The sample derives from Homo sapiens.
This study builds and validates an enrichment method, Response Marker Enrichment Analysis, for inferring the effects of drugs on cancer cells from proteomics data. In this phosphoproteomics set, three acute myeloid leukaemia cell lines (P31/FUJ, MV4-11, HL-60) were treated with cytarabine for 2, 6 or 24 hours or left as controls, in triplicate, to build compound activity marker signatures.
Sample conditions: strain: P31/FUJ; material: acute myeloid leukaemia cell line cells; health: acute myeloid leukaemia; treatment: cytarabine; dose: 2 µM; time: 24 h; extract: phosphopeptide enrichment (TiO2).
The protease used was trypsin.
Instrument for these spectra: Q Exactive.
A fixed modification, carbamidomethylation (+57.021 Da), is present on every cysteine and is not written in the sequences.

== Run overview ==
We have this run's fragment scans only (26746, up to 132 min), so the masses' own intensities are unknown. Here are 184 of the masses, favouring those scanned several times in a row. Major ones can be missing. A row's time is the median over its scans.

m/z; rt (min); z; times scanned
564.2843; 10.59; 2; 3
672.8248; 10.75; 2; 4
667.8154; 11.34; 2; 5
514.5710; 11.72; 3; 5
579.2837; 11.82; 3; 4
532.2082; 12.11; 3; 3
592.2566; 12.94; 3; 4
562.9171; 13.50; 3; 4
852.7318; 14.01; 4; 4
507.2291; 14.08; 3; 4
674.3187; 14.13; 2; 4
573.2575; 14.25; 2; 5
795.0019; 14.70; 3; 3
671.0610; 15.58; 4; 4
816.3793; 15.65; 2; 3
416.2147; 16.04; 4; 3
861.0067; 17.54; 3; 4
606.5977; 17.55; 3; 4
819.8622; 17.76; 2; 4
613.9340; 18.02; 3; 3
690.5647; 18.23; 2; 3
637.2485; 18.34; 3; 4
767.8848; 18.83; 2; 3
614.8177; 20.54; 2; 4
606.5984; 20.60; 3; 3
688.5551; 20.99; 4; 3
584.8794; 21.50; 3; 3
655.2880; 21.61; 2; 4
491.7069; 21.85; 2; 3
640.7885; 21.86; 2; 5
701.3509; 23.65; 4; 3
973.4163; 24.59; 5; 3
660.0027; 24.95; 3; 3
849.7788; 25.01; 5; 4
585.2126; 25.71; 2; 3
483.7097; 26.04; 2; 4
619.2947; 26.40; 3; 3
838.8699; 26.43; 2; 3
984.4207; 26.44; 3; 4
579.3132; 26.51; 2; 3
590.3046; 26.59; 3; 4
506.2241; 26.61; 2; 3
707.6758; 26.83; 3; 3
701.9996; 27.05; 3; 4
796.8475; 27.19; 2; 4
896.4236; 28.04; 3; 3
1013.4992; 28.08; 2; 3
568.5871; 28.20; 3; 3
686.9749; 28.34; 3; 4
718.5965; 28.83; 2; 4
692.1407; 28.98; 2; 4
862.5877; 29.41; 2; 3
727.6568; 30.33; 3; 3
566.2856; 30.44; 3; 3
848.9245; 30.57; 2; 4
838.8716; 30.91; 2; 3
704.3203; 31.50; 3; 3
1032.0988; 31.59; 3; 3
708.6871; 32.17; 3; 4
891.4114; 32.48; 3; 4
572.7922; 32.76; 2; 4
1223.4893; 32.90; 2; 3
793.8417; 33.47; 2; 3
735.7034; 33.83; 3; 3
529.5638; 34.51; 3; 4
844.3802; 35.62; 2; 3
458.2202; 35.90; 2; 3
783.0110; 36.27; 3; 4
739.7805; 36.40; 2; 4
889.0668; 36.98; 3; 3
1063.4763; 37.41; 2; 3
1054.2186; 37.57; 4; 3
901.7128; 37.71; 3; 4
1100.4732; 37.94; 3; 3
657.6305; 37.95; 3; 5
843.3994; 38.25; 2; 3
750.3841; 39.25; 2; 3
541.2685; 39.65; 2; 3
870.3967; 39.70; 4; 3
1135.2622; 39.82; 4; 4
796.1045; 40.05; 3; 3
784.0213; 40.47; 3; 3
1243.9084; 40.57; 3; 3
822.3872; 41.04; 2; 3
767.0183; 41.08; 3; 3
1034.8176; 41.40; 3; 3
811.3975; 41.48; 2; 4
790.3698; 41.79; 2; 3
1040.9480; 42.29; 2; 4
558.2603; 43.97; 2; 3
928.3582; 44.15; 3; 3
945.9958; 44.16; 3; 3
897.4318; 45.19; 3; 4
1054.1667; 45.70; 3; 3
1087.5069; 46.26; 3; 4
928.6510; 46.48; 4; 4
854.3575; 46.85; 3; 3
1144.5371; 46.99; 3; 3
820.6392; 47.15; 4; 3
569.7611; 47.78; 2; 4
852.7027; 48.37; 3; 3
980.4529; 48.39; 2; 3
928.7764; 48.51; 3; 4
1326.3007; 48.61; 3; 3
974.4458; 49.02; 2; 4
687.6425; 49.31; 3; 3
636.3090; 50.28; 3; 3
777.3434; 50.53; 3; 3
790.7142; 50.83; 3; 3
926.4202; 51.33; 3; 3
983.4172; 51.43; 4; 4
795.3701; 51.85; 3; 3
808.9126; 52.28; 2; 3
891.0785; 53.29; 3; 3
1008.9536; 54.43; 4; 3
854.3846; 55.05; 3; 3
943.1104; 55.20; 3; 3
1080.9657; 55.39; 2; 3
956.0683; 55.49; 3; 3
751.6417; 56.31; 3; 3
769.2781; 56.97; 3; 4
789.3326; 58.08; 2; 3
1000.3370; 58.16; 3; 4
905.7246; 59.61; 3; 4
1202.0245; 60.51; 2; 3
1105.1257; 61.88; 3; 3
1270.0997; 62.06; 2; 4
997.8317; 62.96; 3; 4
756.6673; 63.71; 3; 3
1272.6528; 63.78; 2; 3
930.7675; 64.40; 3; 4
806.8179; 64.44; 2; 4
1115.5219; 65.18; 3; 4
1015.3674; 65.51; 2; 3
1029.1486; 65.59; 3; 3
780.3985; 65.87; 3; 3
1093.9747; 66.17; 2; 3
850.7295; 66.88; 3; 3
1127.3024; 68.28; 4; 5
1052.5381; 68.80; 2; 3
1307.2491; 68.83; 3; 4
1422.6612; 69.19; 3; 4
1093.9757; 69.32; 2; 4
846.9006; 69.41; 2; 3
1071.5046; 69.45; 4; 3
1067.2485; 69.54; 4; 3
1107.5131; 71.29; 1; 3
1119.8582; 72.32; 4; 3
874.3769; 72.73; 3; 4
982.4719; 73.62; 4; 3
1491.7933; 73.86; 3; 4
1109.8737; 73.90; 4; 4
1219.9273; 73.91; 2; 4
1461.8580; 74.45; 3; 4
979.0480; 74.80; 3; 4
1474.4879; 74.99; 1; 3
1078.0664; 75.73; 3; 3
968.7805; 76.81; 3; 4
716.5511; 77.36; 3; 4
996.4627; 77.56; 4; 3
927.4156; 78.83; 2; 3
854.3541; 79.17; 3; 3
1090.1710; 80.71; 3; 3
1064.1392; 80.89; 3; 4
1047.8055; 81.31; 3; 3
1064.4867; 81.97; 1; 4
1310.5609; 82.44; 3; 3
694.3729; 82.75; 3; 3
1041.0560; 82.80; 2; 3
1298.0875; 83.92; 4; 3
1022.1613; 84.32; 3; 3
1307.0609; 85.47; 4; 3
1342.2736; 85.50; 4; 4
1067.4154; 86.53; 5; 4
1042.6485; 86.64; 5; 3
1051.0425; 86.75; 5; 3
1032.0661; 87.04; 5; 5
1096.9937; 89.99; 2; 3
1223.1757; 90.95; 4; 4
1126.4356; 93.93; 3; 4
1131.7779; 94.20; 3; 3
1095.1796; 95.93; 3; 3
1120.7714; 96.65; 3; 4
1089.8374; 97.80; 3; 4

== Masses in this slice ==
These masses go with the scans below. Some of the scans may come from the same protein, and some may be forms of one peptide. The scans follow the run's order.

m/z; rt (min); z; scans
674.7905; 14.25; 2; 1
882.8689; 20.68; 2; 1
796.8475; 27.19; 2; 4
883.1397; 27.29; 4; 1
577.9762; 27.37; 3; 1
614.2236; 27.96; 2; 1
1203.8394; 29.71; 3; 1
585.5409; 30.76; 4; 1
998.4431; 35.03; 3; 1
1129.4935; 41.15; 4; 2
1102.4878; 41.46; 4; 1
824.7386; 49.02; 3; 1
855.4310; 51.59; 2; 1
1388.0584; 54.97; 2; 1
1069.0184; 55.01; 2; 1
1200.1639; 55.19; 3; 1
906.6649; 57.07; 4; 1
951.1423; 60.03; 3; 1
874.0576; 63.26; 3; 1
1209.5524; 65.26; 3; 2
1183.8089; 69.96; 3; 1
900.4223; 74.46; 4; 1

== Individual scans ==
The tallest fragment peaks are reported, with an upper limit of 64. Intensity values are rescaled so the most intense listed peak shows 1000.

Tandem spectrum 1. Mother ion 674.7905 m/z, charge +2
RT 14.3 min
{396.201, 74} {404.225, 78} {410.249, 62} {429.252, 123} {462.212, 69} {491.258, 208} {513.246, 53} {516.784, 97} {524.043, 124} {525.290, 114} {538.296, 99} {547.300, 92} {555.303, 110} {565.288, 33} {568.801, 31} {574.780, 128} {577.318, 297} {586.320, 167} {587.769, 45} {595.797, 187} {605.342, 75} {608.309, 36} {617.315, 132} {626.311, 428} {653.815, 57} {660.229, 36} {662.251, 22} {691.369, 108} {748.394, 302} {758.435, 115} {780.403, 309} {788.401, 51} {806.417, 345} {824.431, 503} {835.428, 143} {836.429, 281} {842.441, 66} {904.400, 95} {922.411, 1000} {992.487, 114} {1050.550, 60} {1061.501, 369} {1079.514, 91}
Potential peptides:
  ATSSS[+79.9663]SGSLSATGR | very weak
  ATSS[+79.9663]SSGSLSATGR | very weak
  ATS[+79.9663]SSSGSLSATGR | very weak
  AT[+79.9663]SSSSGSLSATGR | very weak
The fragments leave the site open.
Interpreted peaks (top candidate): 404.23 -> y4; 491.26 -> y5; 691.37 -> y7; 748.39 -> y8; 835.43 -> y9; 586.32 -> y6-H2O

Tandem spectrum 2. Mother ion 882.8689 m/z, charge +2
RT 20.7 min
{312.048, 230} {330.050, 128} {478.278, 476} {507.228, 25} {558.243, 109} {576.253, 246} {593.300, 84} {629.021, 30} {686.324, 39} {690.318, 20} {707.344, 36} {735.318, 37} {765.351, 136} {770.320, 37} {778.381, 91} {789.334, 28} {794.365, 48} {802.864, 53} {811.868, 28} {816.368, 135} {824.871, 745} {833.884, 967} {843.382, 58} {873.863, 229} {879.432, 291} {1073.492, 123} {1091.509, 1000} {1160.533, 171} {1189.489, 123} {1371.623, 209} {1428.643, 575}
Potential peptides:
  HTGPNS[+79.9663]PDTANDGFVR | very strong
Interpreted peaks: 478.28 -> y4; 593.30 -> y5; 707.34 -> y6; 778.38 -> y7; 879.43 -> y8; 1091.51 -> y10; 735.32 -> y13^2+; 507.23 -> b5; 690.32 -> y6-NH3; 1073.49 -> y10-H2O; 1160.53 -> y11-H3PO4; 1371.62 -> y13-H3PO4; 686.32 -> y13-H3PO4^2+; 1428.64 -> y14-H3PO4; 765.35 -> y15-H3PO4^2+; 576.25 -> b6-H3PO4; 1189.49 -> b12-H3PO4; 833.88 -> precursor-H3PO4^2+; 873.86 -> precursor-H2O^2+

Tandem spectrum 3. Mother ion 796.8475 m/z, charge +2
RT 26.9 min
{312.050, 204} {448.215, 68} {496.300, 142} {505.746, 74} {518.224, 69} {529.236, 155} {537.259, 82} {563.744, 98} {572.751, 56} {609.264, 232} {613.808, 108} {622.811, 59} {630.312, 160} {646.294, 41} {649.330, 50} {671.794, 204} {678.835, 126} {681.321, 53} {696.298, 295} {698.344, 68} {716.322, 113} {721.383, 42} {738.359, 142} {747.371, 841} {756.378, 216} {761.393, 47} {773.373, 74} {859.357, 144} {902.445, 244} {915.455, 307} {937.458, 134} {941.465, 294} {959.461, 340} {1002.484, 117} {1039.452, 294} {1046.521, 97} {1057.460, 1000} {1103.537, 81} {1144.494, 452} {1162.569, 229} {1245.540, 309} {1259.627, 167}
Potential peptides:
  YSPTSPTYSPTS[+79.9663]PK | strong
  YSPTSPTYSPT[+79.9663]SPK | very weak
The fragments leave the site open.
Interpreted peaks (top candidate): 609.26 -> y5; 696.30 -> y6; 859.36 -> y7; 1057.46 -> y9; 529.24 -> y9^2+; 1144.49 -> y10; 572.75 -> y10^2+; 1245.54 -> y11; 671.79 -> y12^2+; 1039.45 -> y9-H2O; 1046.52 -> y10-H3PO4; 563.74 -> y10-H2O^2+; 622.81 -> y12-H3PO4^2+; 518.22 -> b5-H2O; 716.32 -> b7-H2O

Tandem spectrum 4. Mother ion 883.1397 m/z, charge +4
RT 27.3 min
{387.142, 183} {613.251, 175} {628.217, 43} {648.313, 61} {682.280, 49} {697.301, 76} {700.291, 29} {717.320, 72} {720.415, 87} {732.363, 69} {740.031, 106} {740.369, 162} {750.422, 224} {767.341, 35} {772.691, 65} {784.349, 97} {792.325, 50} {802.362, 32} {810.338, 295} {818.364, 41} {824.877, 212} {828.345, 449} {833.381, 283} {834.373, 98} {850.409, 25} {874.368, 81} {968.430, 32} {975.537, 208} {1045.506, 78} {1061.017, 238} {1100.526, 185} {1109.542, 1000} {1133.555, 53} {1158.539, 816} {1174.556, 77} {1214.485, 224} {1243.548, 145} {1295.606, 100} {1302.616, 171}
Potential peptides:
  HSSVSDSQPCEPPSVGTEYSQGAS[+79.9663]PQPQHQLK | moderate
  HSSVSDSQPCEPPSVGTEYS[+79.9663]QGASPQPQHQLK | very weak
The fragments leave the site open.
Interpreted peaks (top candidate): 750.42 -> y6; 975.54 -> y8; 824.88 -> y14^2+; 968.43 -> y17^2+; 1158.54 -> y21^2+; 772.69 -> y21^3+; 613.25 -> b6; 700.29 -> b7; 828.35 -> b8; 1214.49 -> b11; 1061.02 -> y20-H3PO4^2+; 1109.54 -> y21-H3PO4^2+; 1302.62 -> y24-H3PO4^2+; 682.28 -> b7-H2O; 810.34 -> b8-H2O

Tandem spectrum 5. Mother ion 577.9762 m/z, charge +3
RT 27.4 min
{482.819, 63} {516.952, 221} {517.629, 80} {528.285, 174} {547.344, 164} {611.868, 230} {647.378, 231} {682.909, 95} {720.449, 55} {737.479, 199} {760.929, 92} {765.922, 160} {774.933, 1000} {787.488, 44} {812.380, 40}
Potential peptides:
  LSS[+79.9663]AAEEKVPVIRPR | weak
  LS[+79.9663]SAAEEKVPVIRPR | weak
The fragments leave the site open.
Interpreted peaks (top candidate): 737.48 -> y6; 482.82 -> y8^2+; 547.34 -> y9^2+; 611.87 -> y10^2+; 647.38 -> y11^2+; 682.91 -> y12^2+; 720.45 -> y6-NH3; 760.93 -> y14-H3PO4^2+

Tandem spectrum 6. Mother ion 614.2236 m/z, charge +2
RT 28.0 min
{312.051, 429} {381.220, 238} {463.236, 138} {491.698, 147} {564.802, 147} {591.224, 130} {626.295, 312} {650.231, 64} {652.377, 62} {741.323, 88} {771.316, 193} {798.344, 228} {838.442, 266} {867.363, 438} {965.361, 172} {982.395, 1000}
Potential peptides:
  FDS[+79.9663]GDYNMAK | very strong
Interpreted peaks: 463.24 -> y4; 626.30 -> y5; 741.32 -> y6; 798.34 -> y7; 867.36 -> y8-H3PO4; 982.40 -> y9-H3PO4; 491.70 -> y9-H3PO4^2+

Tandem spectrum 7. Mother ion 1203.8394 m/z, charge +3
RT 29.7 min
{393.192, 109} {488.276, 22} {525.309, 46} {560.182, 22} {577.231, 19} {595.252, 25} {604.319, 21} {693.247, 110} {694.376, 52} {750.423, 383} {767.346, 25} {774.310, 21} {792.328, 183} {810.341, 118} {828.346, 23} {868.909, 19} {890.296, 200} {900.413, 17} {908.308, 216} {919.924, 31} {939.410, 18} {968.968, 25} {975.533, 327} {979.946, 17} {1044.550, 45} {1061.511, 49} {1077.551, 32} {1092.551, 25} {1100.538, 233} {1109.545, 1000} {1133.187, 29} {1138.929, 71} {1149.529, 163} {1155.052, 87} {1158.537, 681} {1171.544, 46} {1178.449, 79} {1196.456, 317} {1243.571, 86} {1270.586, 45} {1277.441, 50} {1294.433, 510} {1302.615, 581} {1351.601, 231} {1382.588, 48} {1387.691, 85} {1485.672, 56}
Potential peptides:
  HS[+79.9663]SVSDSQPCEPPSVGTEYSQGAS[+79.9663]PQPQHQLK | very weak
  HSS[+79.9663]VSDSQPCEPPSVGTEYSQGAS[+79.9663]PQPQHQLK | very weak
  HSSVS[+79.9663]DSQPCEPPSVGTEYSQGAS[+79.9663]PQPQHQLK | very weak
The fragments leave the site open.
Interpreted peaks (top candidate): 525.31 -> y4; 750.42 -> y6; 975.53 -> y8; 488.28 -> y8^2+; 1270.59 -> y11; 1485.67 -> y13; 1158.54 -> y21^2+; 1351.60 -> y24^2+; 908.31 -> b8; 1294.43 -> b11; 1044.55 -> y9-H3PO4; 1387.69 -> y13-H3PO4; 968.97 -> y18-H3PO4^2+; 1109.55 -> y21-H3PO4^2+; 1149.53 -> y21-H2O^2+; 1302.62 -> y24-H3PO4^2+; 393.19 -> b4-H3PO4; 560.18 -> b5-H2O; 595.25 -> b6-H3PO4; 810.34 -> b8-H3PO4; 890.30 -> b8-H2O; 1196.46 -> b11-H3PO4; 604.32 -> internal PQHQL

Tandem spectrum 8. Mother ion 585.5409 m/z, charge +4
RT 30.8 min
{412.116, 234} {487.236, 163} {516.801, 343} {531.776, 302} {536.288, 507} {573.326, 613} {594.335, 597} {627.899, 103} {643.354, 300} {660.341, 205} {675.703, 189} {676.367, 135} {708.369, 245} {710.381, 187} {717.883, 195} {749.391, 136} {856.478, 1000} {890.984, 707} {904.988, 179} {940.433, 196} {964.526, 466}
Potential peptides:
  SEPFS[+79.9663]PSLRPEPPKHPESIK | moderate
  S[+79.9663]EPFSPSLRPEPPKHPESIK | very weak
The fragments leave the site open.
Interpreted peaks (top candidate): 573.33 -> y5; 710.38 -> y6; 516.80 -> y9^2+; 856.48 -> y15^2+; 708.37 -> y18^3+; 890.98 -> y16-H3PO4^2+; 964.53 -> y17-H3PO4^2+

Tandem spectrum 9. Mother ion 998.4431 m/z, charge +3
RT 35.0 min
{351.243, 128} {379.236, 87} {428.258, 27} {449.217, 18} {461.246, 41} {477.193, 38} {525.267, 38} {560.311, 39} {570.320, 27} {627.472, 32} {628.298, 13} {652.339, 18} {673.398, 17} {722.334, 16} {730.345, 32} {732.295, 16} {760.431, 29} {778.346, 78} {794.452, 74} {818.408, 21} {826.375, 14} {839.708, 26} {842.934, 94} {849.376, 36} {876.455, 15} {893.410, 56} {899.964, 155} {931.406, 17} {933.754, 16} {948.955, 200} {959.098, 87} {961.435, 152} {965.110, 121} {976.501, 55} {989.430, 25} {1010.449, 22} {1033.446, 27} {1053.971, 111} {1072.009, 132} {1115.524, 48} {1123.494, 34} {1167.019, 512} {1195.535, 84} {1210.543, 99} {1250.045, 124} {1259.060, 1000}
Potential peptides:
  IS[+79.9663]PVPSPESAYTAETTSPHPSHDGSSFK | strong
Interpreted peaks: 525.27 -> y5; 961.44 -> y9; 1195.54 -> y11; 893.41 -> y17^2+; 1010.45 -> y19^2+; 1053.97 -> y20^2+; 1167.02 -> y22^2+; 1210.54 -> y23^2+; 1259.06 -> y24^2+; 1250.05 -> y24-H2O^2+; 379.24 -> b4-H3PO4; 876.46 -> b9-H3PO4

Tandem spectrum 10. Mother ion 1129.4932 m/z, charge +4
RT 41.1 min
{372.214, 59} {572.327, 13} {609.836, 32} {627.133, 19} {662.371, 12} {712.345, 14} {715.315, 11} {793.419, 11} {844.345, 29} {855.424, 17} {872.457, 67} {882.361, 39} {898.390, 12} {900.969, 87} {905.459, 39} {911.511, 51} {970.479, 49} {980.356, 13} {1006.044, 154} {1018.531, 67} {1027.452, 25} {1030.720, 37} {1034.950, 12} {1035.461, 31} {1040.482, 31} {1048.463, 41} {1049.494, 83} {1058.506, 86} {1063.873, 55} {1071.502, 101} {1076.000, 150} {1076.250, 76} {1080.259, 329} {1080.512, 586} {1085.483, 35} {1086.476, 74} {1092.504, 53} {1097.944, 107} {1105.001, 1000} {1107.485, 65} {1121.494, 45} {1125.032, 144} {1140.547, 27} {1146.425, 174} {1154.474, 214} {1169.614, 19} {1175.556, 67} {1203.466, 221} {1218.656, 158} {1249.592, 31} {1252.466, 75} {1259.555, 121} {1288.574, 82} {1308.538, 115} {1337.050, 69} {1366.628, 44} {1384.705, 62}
Potential peptides:
  KGAAEEEQQDS[+79.9663]GS[+79.9663]EPRGDEDDIPLGPQSNVSLLDQHQHLK via the M+1 peak | weak
Interpreted peaks: 662.37 -> y5; 905.46 -> y7; 1018.53 -> y8; 1218.66 -> y10; 609.84 -> y10^2+; 872.46 -> y15^2+; 900.97 -> y16^2+; 1006.04 -> y18^2+; 715.32 -> b7; 1086.48 -> b10; 1252.47 -> b22^2+; 1203.47 -> b22-H3PO4^2+; 1308.54 -> b24-H3PO4^2+; 1337.05 -> b25-H3PO4^2+

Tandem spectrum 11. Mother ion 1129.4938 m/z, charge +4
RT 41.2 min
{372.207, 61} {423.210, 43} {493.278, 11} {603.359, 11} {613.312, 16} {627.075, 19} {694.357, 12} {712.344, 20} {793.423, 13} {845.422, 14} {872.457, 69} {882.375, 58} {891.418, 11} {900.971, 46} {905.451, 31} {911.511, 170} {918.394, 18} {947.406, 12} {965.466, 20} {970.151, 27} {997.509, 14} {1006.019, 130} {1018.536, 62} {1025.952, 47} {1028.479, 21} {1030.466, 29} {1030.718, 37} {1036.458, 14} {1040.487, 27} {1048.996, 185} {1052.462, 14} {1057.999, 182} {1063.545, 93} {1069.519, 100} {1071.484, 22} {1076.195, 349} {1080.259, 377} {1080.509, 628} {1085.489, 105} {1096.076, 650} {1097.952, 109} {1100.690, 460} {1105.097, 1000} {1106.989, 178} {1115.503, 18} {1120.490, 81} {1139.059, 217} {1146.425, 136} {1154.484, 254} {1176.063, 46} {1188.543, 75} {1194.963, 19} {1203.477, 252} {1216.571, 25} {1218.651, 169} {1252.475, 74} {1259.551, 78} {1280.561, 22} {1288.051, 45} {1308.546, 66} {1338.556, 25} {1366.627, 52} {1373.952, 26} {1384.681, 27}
Potential peptides:
  KGAAEEEQQDS[+79.9663]GS[+79.9663]EPRGDEDDIPLGPQSNVSLLDQHQHLK via the M+1 peak | weak
  KGAAEEEQ[+0.9840]QDS[+79.9663]GS[+79.9663]EPRGDEDDIPLGPQSNVSLLDQHQHLK | very weak
  KGAAEEEQQ[+0.9840]DS[+79.9663]GS[+79.9663]EPRGDEDDIPLGPQSNVSLLDQHQHLK | very weak
The 1 Da shift has two readings: isotope or deamidation.
Interpreted peaks (top candidate): 905.45 -> y7; 1018.54 -> y8; 1218.65 -> y10; 872.46 -> y15^2+; 900.97 -> y16^2+; 970.15 -> y26^3+; 997.51 -> y18-NH3^2+; 1203.48 -> b22-H3PO4^2+; 1308.55 -> b24-H3PO4^2+

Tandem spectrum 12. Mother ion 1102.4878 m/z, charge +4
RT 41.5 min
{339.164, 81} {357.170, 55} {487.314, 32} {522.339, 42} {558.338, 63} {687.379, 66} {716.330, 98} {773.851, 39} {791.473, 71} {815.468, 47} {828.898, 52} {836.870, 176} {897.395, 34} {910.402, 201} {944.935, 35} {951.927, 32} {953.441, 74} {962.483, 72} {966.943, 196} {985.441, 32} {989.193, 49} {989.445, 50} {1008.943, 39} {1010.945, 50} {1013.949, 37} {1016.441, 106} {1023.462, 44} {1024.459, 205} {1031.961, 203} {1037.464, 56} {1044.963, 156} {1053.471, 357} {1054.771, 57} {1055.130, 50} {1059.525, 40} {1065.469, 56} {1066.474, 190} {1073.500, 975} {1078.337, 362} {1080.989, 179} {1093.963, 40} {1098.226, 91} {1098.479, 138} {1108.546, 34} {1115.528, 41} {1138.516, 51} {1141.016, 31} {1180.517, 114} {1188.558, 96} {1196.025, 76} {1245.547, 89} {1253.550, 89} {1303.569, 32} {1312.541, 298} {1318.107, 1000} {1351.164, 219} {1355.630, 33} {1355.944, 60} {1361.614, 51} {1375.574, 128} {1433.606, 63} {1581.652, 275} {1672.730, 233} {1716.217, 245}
Potential peptides:
  QVEPPAKKPATPAEDDEDDDIDLFGS[+79.9663]DNEEEDKEAAQLR | strong
Interpreted peaks: 558.34 -> y5; 687.38 -> y6; 815.47 -> y7; 1059.53 -> y9; 1188.56 -> y10; 716.33 -> y12^2+; 773.85 -> y13^2+; 357.17 -> b3; 1245.55 -> b23^2+; 1672.73 -> y15-H3PO4; 836.87 -> y15-H3PO4^2+; 910.40 -> y16-H3PO4^2+; 966.94 -> y17-H3PO4^2+; 1024.46 -> y18-H3PO4^2+; 1080.99 -> y19-H3PO4^2+; 1138.52 -> y20-H3PO4^2+; 1196.03 -> y21-H3PO4^2+; 1253.55 -> y22-H3PO4^2+; 1375.57 -> y24-H3PO4^2+; 1581.65 -> y28-H3PO4^2+; 1716.22 -> y31-H3PO4^2+; 339.16 -> b3-H2O; 828.90 -> b16-H2O^2+; 1008.94 -> b19-NH3^2+; 1066.47 -> b20-NH3^2+; 1180.52 -> b22-NH3^2+; 1098.23 -> precursor-NH3^4+; 522.34 -> internal PPAKK; 1098.48 -> precursor-NH3^4+ isotope

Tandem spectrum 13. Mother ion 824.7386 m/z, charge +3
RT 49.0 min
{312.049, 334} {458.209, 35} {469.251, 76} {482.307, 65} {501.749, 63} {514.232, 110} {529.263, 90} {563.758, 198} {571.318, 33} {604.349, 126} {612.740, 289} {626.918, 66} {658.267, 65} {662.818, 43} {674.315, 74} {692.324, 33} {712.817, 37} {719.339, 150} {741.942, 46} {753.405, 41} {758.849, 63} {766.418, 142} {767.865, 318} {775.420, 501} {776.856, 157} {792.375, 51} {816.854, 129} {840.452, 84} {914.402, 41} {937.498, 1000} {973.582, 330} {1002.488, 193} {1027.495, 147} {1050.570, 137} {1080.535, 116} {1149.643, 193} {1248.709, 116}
Potential peptides:
  S[+79.9663]PRPAS[+79.9663]PASNVVVLPSGSTVYVK | moderate
  S[+79.9663]PRPASPAS[+79.9663]NVVVLPSGSTVYVK | very weak
The fragments leave the site open.
Interpreted peaks (top candidate): 753.41 -> y7; 840.45 -> y8; 937.50 -> y9; 469.25 -> y9^2+; 1050.57 -> y10; 1149.64 -> y11; 1248.71 -> y12; 612.74 -> b11^2+; 766.42 -> y15-NH3^2+; 658.27 -> b6-H3PO4; 563.76 -> b11-H3PO4^2+; 662.82 -> b13-H3PO4^2+

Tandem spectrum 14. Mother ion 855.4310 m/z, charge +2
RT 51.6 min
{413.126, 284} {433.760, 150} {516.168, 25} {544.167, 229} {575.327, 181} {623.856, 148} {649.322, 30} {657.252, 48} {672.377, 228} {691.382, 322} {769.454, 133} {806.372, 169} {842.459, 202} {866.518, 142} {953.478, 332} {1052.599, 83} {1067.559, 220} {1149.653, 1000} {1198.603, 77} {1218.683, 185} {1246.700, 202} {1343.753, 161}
Potential peptides:
  T[+79.9663]PSPPPPIPEDIALGK via the M+1 peak | moderate
  TPS[+79.9663]PPPPIPEDIALGK via the M+1 peak | very weak
The fragments leave the site open.
Interpreted peaks (top candidate): 842.46 -> y8; 1052.60 -> y10; 1149.65 -> y11; 575.33 -> y11^2+; 1246.70 -> y12; 623.86 -> y12^2+; 1343.75 -> y13; 672.38 -> y13^2+; 657.25 -> b6

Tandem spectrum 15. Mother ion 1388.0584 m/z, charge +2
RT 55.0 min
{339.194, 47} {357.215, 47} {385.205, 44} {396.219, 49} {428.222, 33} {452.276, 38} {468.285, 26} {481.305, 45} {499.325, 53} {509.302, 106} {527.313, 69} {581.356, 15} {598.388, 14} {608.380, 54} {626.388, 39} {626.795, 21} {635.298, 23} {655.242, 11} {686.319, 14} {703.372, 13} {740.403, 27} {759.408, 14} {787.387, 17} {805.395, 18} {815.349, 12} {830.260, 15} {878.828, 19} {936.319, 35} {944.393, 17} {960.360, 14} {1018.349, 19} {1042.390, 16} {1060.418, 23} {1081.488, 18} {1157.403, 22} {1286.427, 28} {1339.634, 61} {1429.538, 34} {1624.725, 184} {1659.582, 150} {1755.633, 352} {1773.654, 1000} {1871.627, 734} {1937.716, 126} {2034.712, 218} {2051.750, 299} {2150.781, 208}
Potential peptides:
  GSLVGLVDYPDDEEEDEEEESS[+79.9663]PR | moderate
  GSLVGLVDYPDDEEEDEEEES[+79.9663]SPR | very weak
The fragments leave the site open.
Interpreted peaks (top candidate): 655.24 -> y5; 1042.39 -> y8; 1157.40 -> y9; 1286.43 -> y10; 1659.58 -> y13; 1871.63 -> y15; 936.32 -> y15^2+; 2034.71 -> y16; 357.22 -> b4; 527.31 -> b6; 626.39 -> b7; 428.22 -> y4-H3PO4; 686.32 -> y6-H3PO4; 815.35 -> y7-H3PO4; 944.39 -> y8-H3PO4; 1773.65 -> y15-H3PO4; 2051.75 -> y17-H3PO4; 2150.78 -> y18-H3PO4; 396.22 -> b5-H2O; 509.30 -> b6-H2O; 608.38 -> b7-H2O; 499.33 -> a6; 598.39 -> a7

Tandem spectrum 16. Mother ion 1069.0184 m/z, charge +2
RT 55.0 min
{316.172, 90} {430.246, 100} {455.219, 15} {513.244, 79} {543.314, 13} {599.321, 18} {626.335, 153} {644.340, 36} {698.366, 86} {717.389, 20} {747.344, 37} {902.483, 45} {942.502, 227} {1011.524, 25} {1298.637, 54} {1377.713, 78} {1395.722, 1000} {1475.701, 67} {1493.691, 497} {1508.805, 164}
Potential peptides:
  GGTPAFLPSSLS[+79.9663]PQSSLPASR | strong
Interpreted peaks: 430.25 -> y4; 543.31 -> y5; 717.39 -> y7; 942.50 -> y9; 1493.69 -> y14; 747.34 -> y14^2+; 644.34 -> b7; 1011.52 -> y10-H3PO4; 1395.72 -> y14-H3PO4; 1475.70 -> y14-H2O; 698.37 -> y14-H3PO4^2+; 1508.81 -> y15-H3PO4; 513.24 -> b6-H2O; 626.34 -> b7-H2O

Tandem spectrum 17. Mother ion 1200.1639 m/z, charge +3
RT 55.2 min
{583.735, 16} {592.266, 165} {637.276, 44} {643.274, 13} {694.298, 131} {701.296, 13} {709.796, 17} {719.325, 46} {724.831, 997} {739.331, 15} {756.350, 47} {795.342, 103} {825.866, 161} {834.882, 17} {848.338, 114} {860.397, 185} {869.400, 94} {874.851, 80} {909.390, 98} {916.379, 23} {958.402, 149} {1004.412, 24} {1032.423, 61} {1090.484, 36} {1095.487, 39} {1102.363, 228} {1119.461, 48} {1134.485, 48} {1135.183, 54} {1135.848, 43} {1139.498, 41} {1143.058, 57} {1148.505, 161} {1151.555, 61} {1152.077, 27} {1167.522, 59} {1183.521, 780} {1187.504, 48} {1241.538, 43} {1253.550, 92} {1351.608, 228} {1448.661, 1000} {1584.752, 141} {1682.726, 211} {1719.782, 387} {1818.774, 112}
Potential peptides: unidentified

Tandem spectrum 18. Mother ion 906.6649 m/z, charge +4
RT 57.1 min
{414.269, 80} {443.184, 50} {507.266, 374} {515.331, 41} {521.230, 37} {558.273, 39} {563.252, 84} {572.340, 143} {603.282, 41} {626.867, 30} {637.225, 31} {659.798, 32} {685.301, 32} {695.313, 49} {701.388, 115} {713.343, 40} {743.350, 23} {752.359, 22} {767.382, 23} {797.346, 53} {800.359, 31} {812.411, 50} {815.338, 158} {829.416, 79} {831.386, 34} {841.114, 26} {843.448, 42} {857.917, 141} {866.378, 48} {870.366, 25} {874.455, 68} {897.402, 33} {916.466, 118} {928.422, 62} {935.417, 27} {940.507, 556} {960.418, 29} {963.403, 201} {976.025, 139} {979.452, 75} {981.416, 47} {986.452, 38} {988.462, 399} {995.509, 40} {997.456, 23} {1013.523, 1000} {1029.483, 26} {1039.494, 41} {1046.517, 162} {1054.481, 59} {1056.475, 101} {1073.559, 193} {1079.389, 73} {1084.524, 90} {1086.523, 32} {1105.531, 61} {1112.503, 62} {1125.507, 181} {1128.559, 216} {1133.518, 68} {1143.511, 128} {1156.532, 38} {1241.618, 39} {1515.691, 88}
Potential peptides:
  EVDPSTGELQSLQM[+15.9949]PES[+79.9663]EGPSSLDPSQEGPTGLK via the M+1 peak | very weak
  EVDPSTGELQSLQM[+15.9949]PESEGPSS[+79.9663]LDPSQEGPTGLK via the M+1 peak | very weak
  EVDPSTGELQSLQM[+15.9949]PESEGPS[+79.9663]SLDPSQEGPTGLK via the M+1 peak | very weak
The fragments leave the site open.
Interpreted peaks (top candidate): 572.34 -> y6; 701.39 -> y7; 916.47 -> y9; 1013.52 -> y10; 507.27 -> y10^2+; 1128.56 -> y11; 1241.62 -> y12; 815.34 -> b8; 928.42 -> b9; 1056.48 -> b10; 1143.51 -> b11; 812.41 -> y8-NH3; 995.51 -> y10-H2O; 997.46 -> y20-H3PO4^2+; 797.35 -> b8-H2O; 1125.51 -> b11-H2O

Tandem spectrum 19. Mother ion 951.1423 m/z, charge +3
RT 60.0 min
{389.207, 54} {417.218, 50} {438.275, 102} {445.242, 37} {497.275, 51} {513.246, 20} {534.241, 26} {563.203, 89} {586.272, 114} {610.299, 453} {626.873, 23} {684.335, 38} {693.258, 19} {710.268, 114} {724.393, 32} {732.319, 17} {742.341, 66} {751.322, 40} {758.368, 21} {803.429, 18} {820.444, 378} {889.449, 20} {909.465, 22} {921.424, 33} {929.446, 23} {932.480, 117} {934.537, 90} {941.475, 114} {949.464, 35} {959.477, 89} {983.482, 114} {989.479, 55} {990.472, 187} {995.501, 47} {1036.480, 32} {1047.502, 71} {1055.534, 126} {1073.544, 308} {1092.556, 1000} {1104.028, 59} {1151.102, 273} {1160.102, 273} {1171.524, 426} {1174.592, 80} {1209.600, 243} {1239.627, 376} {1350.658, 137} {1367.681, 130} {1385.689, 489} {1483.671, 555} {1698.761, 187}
Potential peptides:
  SLSFPILNPALSQPSQPSS[+79.9663]PLPGSHGR | strong
Interpreted peaks: 513.25 -> y5; 610.30 -> y6; 820.44 -> y8; 1171.52 -> y11; 586.27 -> y11^2+; 1483.67 -> y14; 742.34 -> y14^2+; 1698.76 -> y16; 990.47 -> y19^2+; 1047.50 -> y20^2+; 1104.03 -> y21^2+; 803.43 -> y8-NH3; 889.45 -> y9-H3PO4; 445.24 -> y9-H3PO4^2+; 1073.54 -> y11-H3PO4; 1385.69 -> y14-H3PO4; 941.48 -> y19-H3PO4^2+; 1160.10 -> y23-H3PO4^2+; 417.22 -> b4-H2O; 438.28 -> internal PILN; 497.28 -> internal PALSQ

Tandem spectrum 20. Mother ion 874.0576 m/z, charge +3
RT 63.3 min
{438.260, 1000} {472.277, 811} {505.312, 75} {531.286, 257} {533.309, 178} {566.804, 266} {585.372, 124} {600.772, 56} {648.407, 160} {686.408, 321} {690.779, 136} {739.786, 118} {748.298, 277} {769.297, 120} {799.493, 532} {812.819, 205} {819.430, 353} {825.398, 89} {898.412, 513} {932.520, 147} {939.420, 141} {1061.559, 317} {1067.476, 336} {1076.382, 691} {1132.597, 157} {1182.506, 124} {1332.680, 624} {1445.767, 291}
Potential peptides:
  KTWMAQITTAIS[+79.9663]CFTKS[+79.9663]QETK | very weak
  KTWMAQITTAISCFT[+79.9663]KS[+79.9663]QETK | very weak
  KTWMAQITTAISCFTKS[+79.9663]QET[+79.9663]K | very weak
  KTWMAQITTAIS[+79.9663]CFT[+79.9663]KSQETK | very weak
The fragments leave the site open.
Interpreted peaks (top candidate): 1061.56 -> b9; 531.29 -> b9^2+; 1132.60 -> b10; 566.80 -> b10^2+

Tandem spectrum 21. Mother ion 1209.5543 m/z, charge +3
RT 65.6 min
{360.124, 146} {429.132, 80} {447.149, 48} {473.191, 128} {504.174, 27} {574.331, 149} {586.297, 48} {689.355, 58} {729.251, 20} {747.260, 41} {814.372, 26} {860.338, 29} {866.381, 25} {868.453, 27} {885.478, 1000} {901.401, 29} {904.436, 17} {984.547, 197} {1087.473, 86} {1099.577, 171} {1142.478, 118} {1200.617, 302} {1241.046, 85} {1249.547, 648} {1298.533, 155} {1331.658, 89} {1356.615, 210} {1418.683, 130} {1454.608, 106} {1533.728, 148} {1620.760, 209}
Potential peptides:
  [+42.0106]-MDSAGQDINLNSPNKGLLS[+79.9663]DSM[+15.9949]TDVPVDTGVAAR | very weak
  [+42.0106]-MDSAGQDINLNS[+79.9663]PNKGLLSDSM[+15.9949]TDVPVDTGVAAR | very weak
  [+42.0106]-MDSAGQDINLNSPNKGLLSDS[+79.9663]M[+15.9949]TDVPVDTGVAAR | very weak
The fragments leave the site open.
Interpreted peaks (top candidate): 574.33 -> y6; 689.36 -> y7; 885.48 -> y9; 984.55 -> y10; 1099.58 -> y11; 1200.62 -> y12; 447.15 -> b4; 504.17 -> b5; 747.26 -> b7; 860.34 -> b8; 1087.47 -> b10; 814.37 -> b15^2+; 868.45 -> y9-NH3; 729.25 -> b7-H2O

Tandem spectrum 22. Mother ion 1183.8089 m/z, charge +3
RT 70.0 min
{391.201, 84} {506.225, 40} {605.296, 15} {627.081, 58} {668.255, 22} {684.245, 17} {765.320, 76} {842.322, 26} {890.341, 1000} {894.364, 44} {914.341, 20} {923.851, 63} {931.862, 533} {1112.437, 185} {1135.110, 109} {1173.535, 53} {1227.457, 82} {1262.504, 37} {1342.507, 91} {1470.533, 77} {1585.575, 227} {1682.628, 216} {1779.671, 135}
Potential peptides:
  YFDEEFTAQMITIT[+79.9663]PPDQDDSMECVDSER | strong
Interpreted peaks: 391.20 -> y3; 506.23 -> y4; 605.30 -> y5; 765.32 -> y6; 894.36 -> y7; 1112.44 -> y9; 1227.46 -> y10; 1342.51 -> y11; 1470.53 -> y12; 1585.58 -> y13; 1682.63 -> y14; 1779.67 -> y15; 890.34 -> y15^2+; 684.25 -> b5; 1262.50 -> b10; 931.86 -> y16-H3PO4^2+; 914.34 -> b7-H2O; 668.26 -> internal PPDQDD

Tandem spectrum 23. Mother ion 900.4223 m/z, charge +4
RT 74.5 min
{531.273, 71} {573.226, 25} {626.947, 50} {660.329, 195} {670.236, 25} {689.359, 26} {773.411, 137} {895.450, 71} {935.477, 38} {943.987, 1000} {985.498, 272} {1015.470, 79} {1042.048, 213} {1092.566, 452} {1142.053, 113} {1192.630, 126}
Potential peptides:
  YFDDEFTAQSITIT[+79.9663]PPDRYDSLGLLELDQR | strong
Interpreted peaks: 660.33 -> y5; 773.41 -> y6; 895.45 -> y15^2+; 943.99 -> y16^2+; 670.24 -> b5; 935.48 -> y16-NH3^2+; 985.50 -> y17-H3PO4^2+; 1042.05 -> y18-H3PO4^2+; 1092.57 -> y19-H3PO4^2+; 1192.63 -> y21-H3PO4^2+

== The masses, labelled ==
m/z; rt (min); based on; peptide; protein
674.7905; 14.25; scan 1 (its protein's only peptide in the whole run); ATSSS[+79.9663]SGSLSATGR (site uncertain); LMNB2 (rests on one peptide)
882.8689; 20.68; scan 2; HTGPNS[+79.9663]PDTANDGFVR; HNRNPH1 (or a close relative)
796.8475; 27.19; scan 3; YSPTSPTYSPTS[+79.9663]PK (site uncertain); POLR2A
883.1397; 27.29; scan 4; HSSVSDSQPCEPPSVGTEYSQGAS[+79.9663]PQPQHQLK (site uncertain); CUX1
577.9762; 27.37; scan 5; LSS[+79.9663]AAEEKVPVIRPR (site uncertain); PDE3B
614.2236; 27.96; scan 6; FDS[+79.9663]GDYNMAK; ENSA (or a close relative)
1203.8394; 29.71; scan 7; HS[+79.9663]SVSDSQPCEPPSVGTEYSQGAS[+79.9663]PQPQHQLK (site uncertain); CUX1
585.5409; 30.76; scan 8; SEPFS[+79.9663]PSLRPEPPKHPESIK (site uncertain); BRD4
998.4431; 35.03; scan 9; IS[+79.9663]PVPSPESAYTAETTSPHPSHDGSSFK; DBF4
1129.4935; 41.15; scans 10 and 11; KGAAEEEQQDS[+79.9663]GS[+79.9663]EPRGDEDDIPLGPQSNVSLLDQHQHLK via the M+1 peak (uncertain); DDX41, if the peptide is right
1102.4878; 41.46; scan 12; QVEPPAKKPATPAEDDEDDDIDLFGS[+79.9663]DNEEEDKEAAQLR; EEF1D
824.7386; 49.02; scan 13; S[+79.9663]PRPAS[+79.9663]PASNVVVLPSGSTVYVK (site uncertain); EMSY
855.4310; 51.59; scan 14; T[+79.9663]PSPPPPIPEDIALGK via the M+1 peak (site uncertain); ZC3H13
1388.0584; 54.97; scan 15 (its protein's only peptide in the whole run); GSLVGLVDYPDDEEEDEEEESS[+79.9663]PR (site uncertain); PPP4R3B (rests on one peptide)
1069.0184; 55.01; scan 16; GGTPAFLPSSLS[+79.9663]PQSSLPASR; PDLIM2
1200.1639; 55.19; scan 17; no label; -
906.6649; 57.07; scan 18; EVDPSTGELQSLQM[+15.9949]PES[+79.9663]EGPSSLDPSQEGPTGLK via the M+1 peak (site uncertain); SQSTM1
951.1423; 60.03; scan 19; SLSFPILNPALSQPSQPSS[+79.9663]PLPGSHGR; RNF214
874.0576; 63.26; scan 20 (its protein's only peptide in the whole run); KTWMAQITTAIS[+79.9663]CFTKS[+79.9663]QETK (only a guess); PLEKHG7, if the peptide is right (rests on one peptide)
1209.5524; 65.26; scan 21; [+42.0106]-MDSAGQDINLNSPNKGLLS[+79.9663]DSM[+15.9949]TDVPVDTGVAAR (site uncertain); TPD52L2
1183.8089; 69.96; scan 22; YFDEEFTAQMITIT[+79.9663]PPDQDDSMECVDSER; AKT1
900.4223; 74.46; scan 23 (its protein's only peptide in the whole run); YFDDEFTAQSITIT[+79.9663]PPDRYDSLGLLELDQR; AKT2 (rests on one peptide)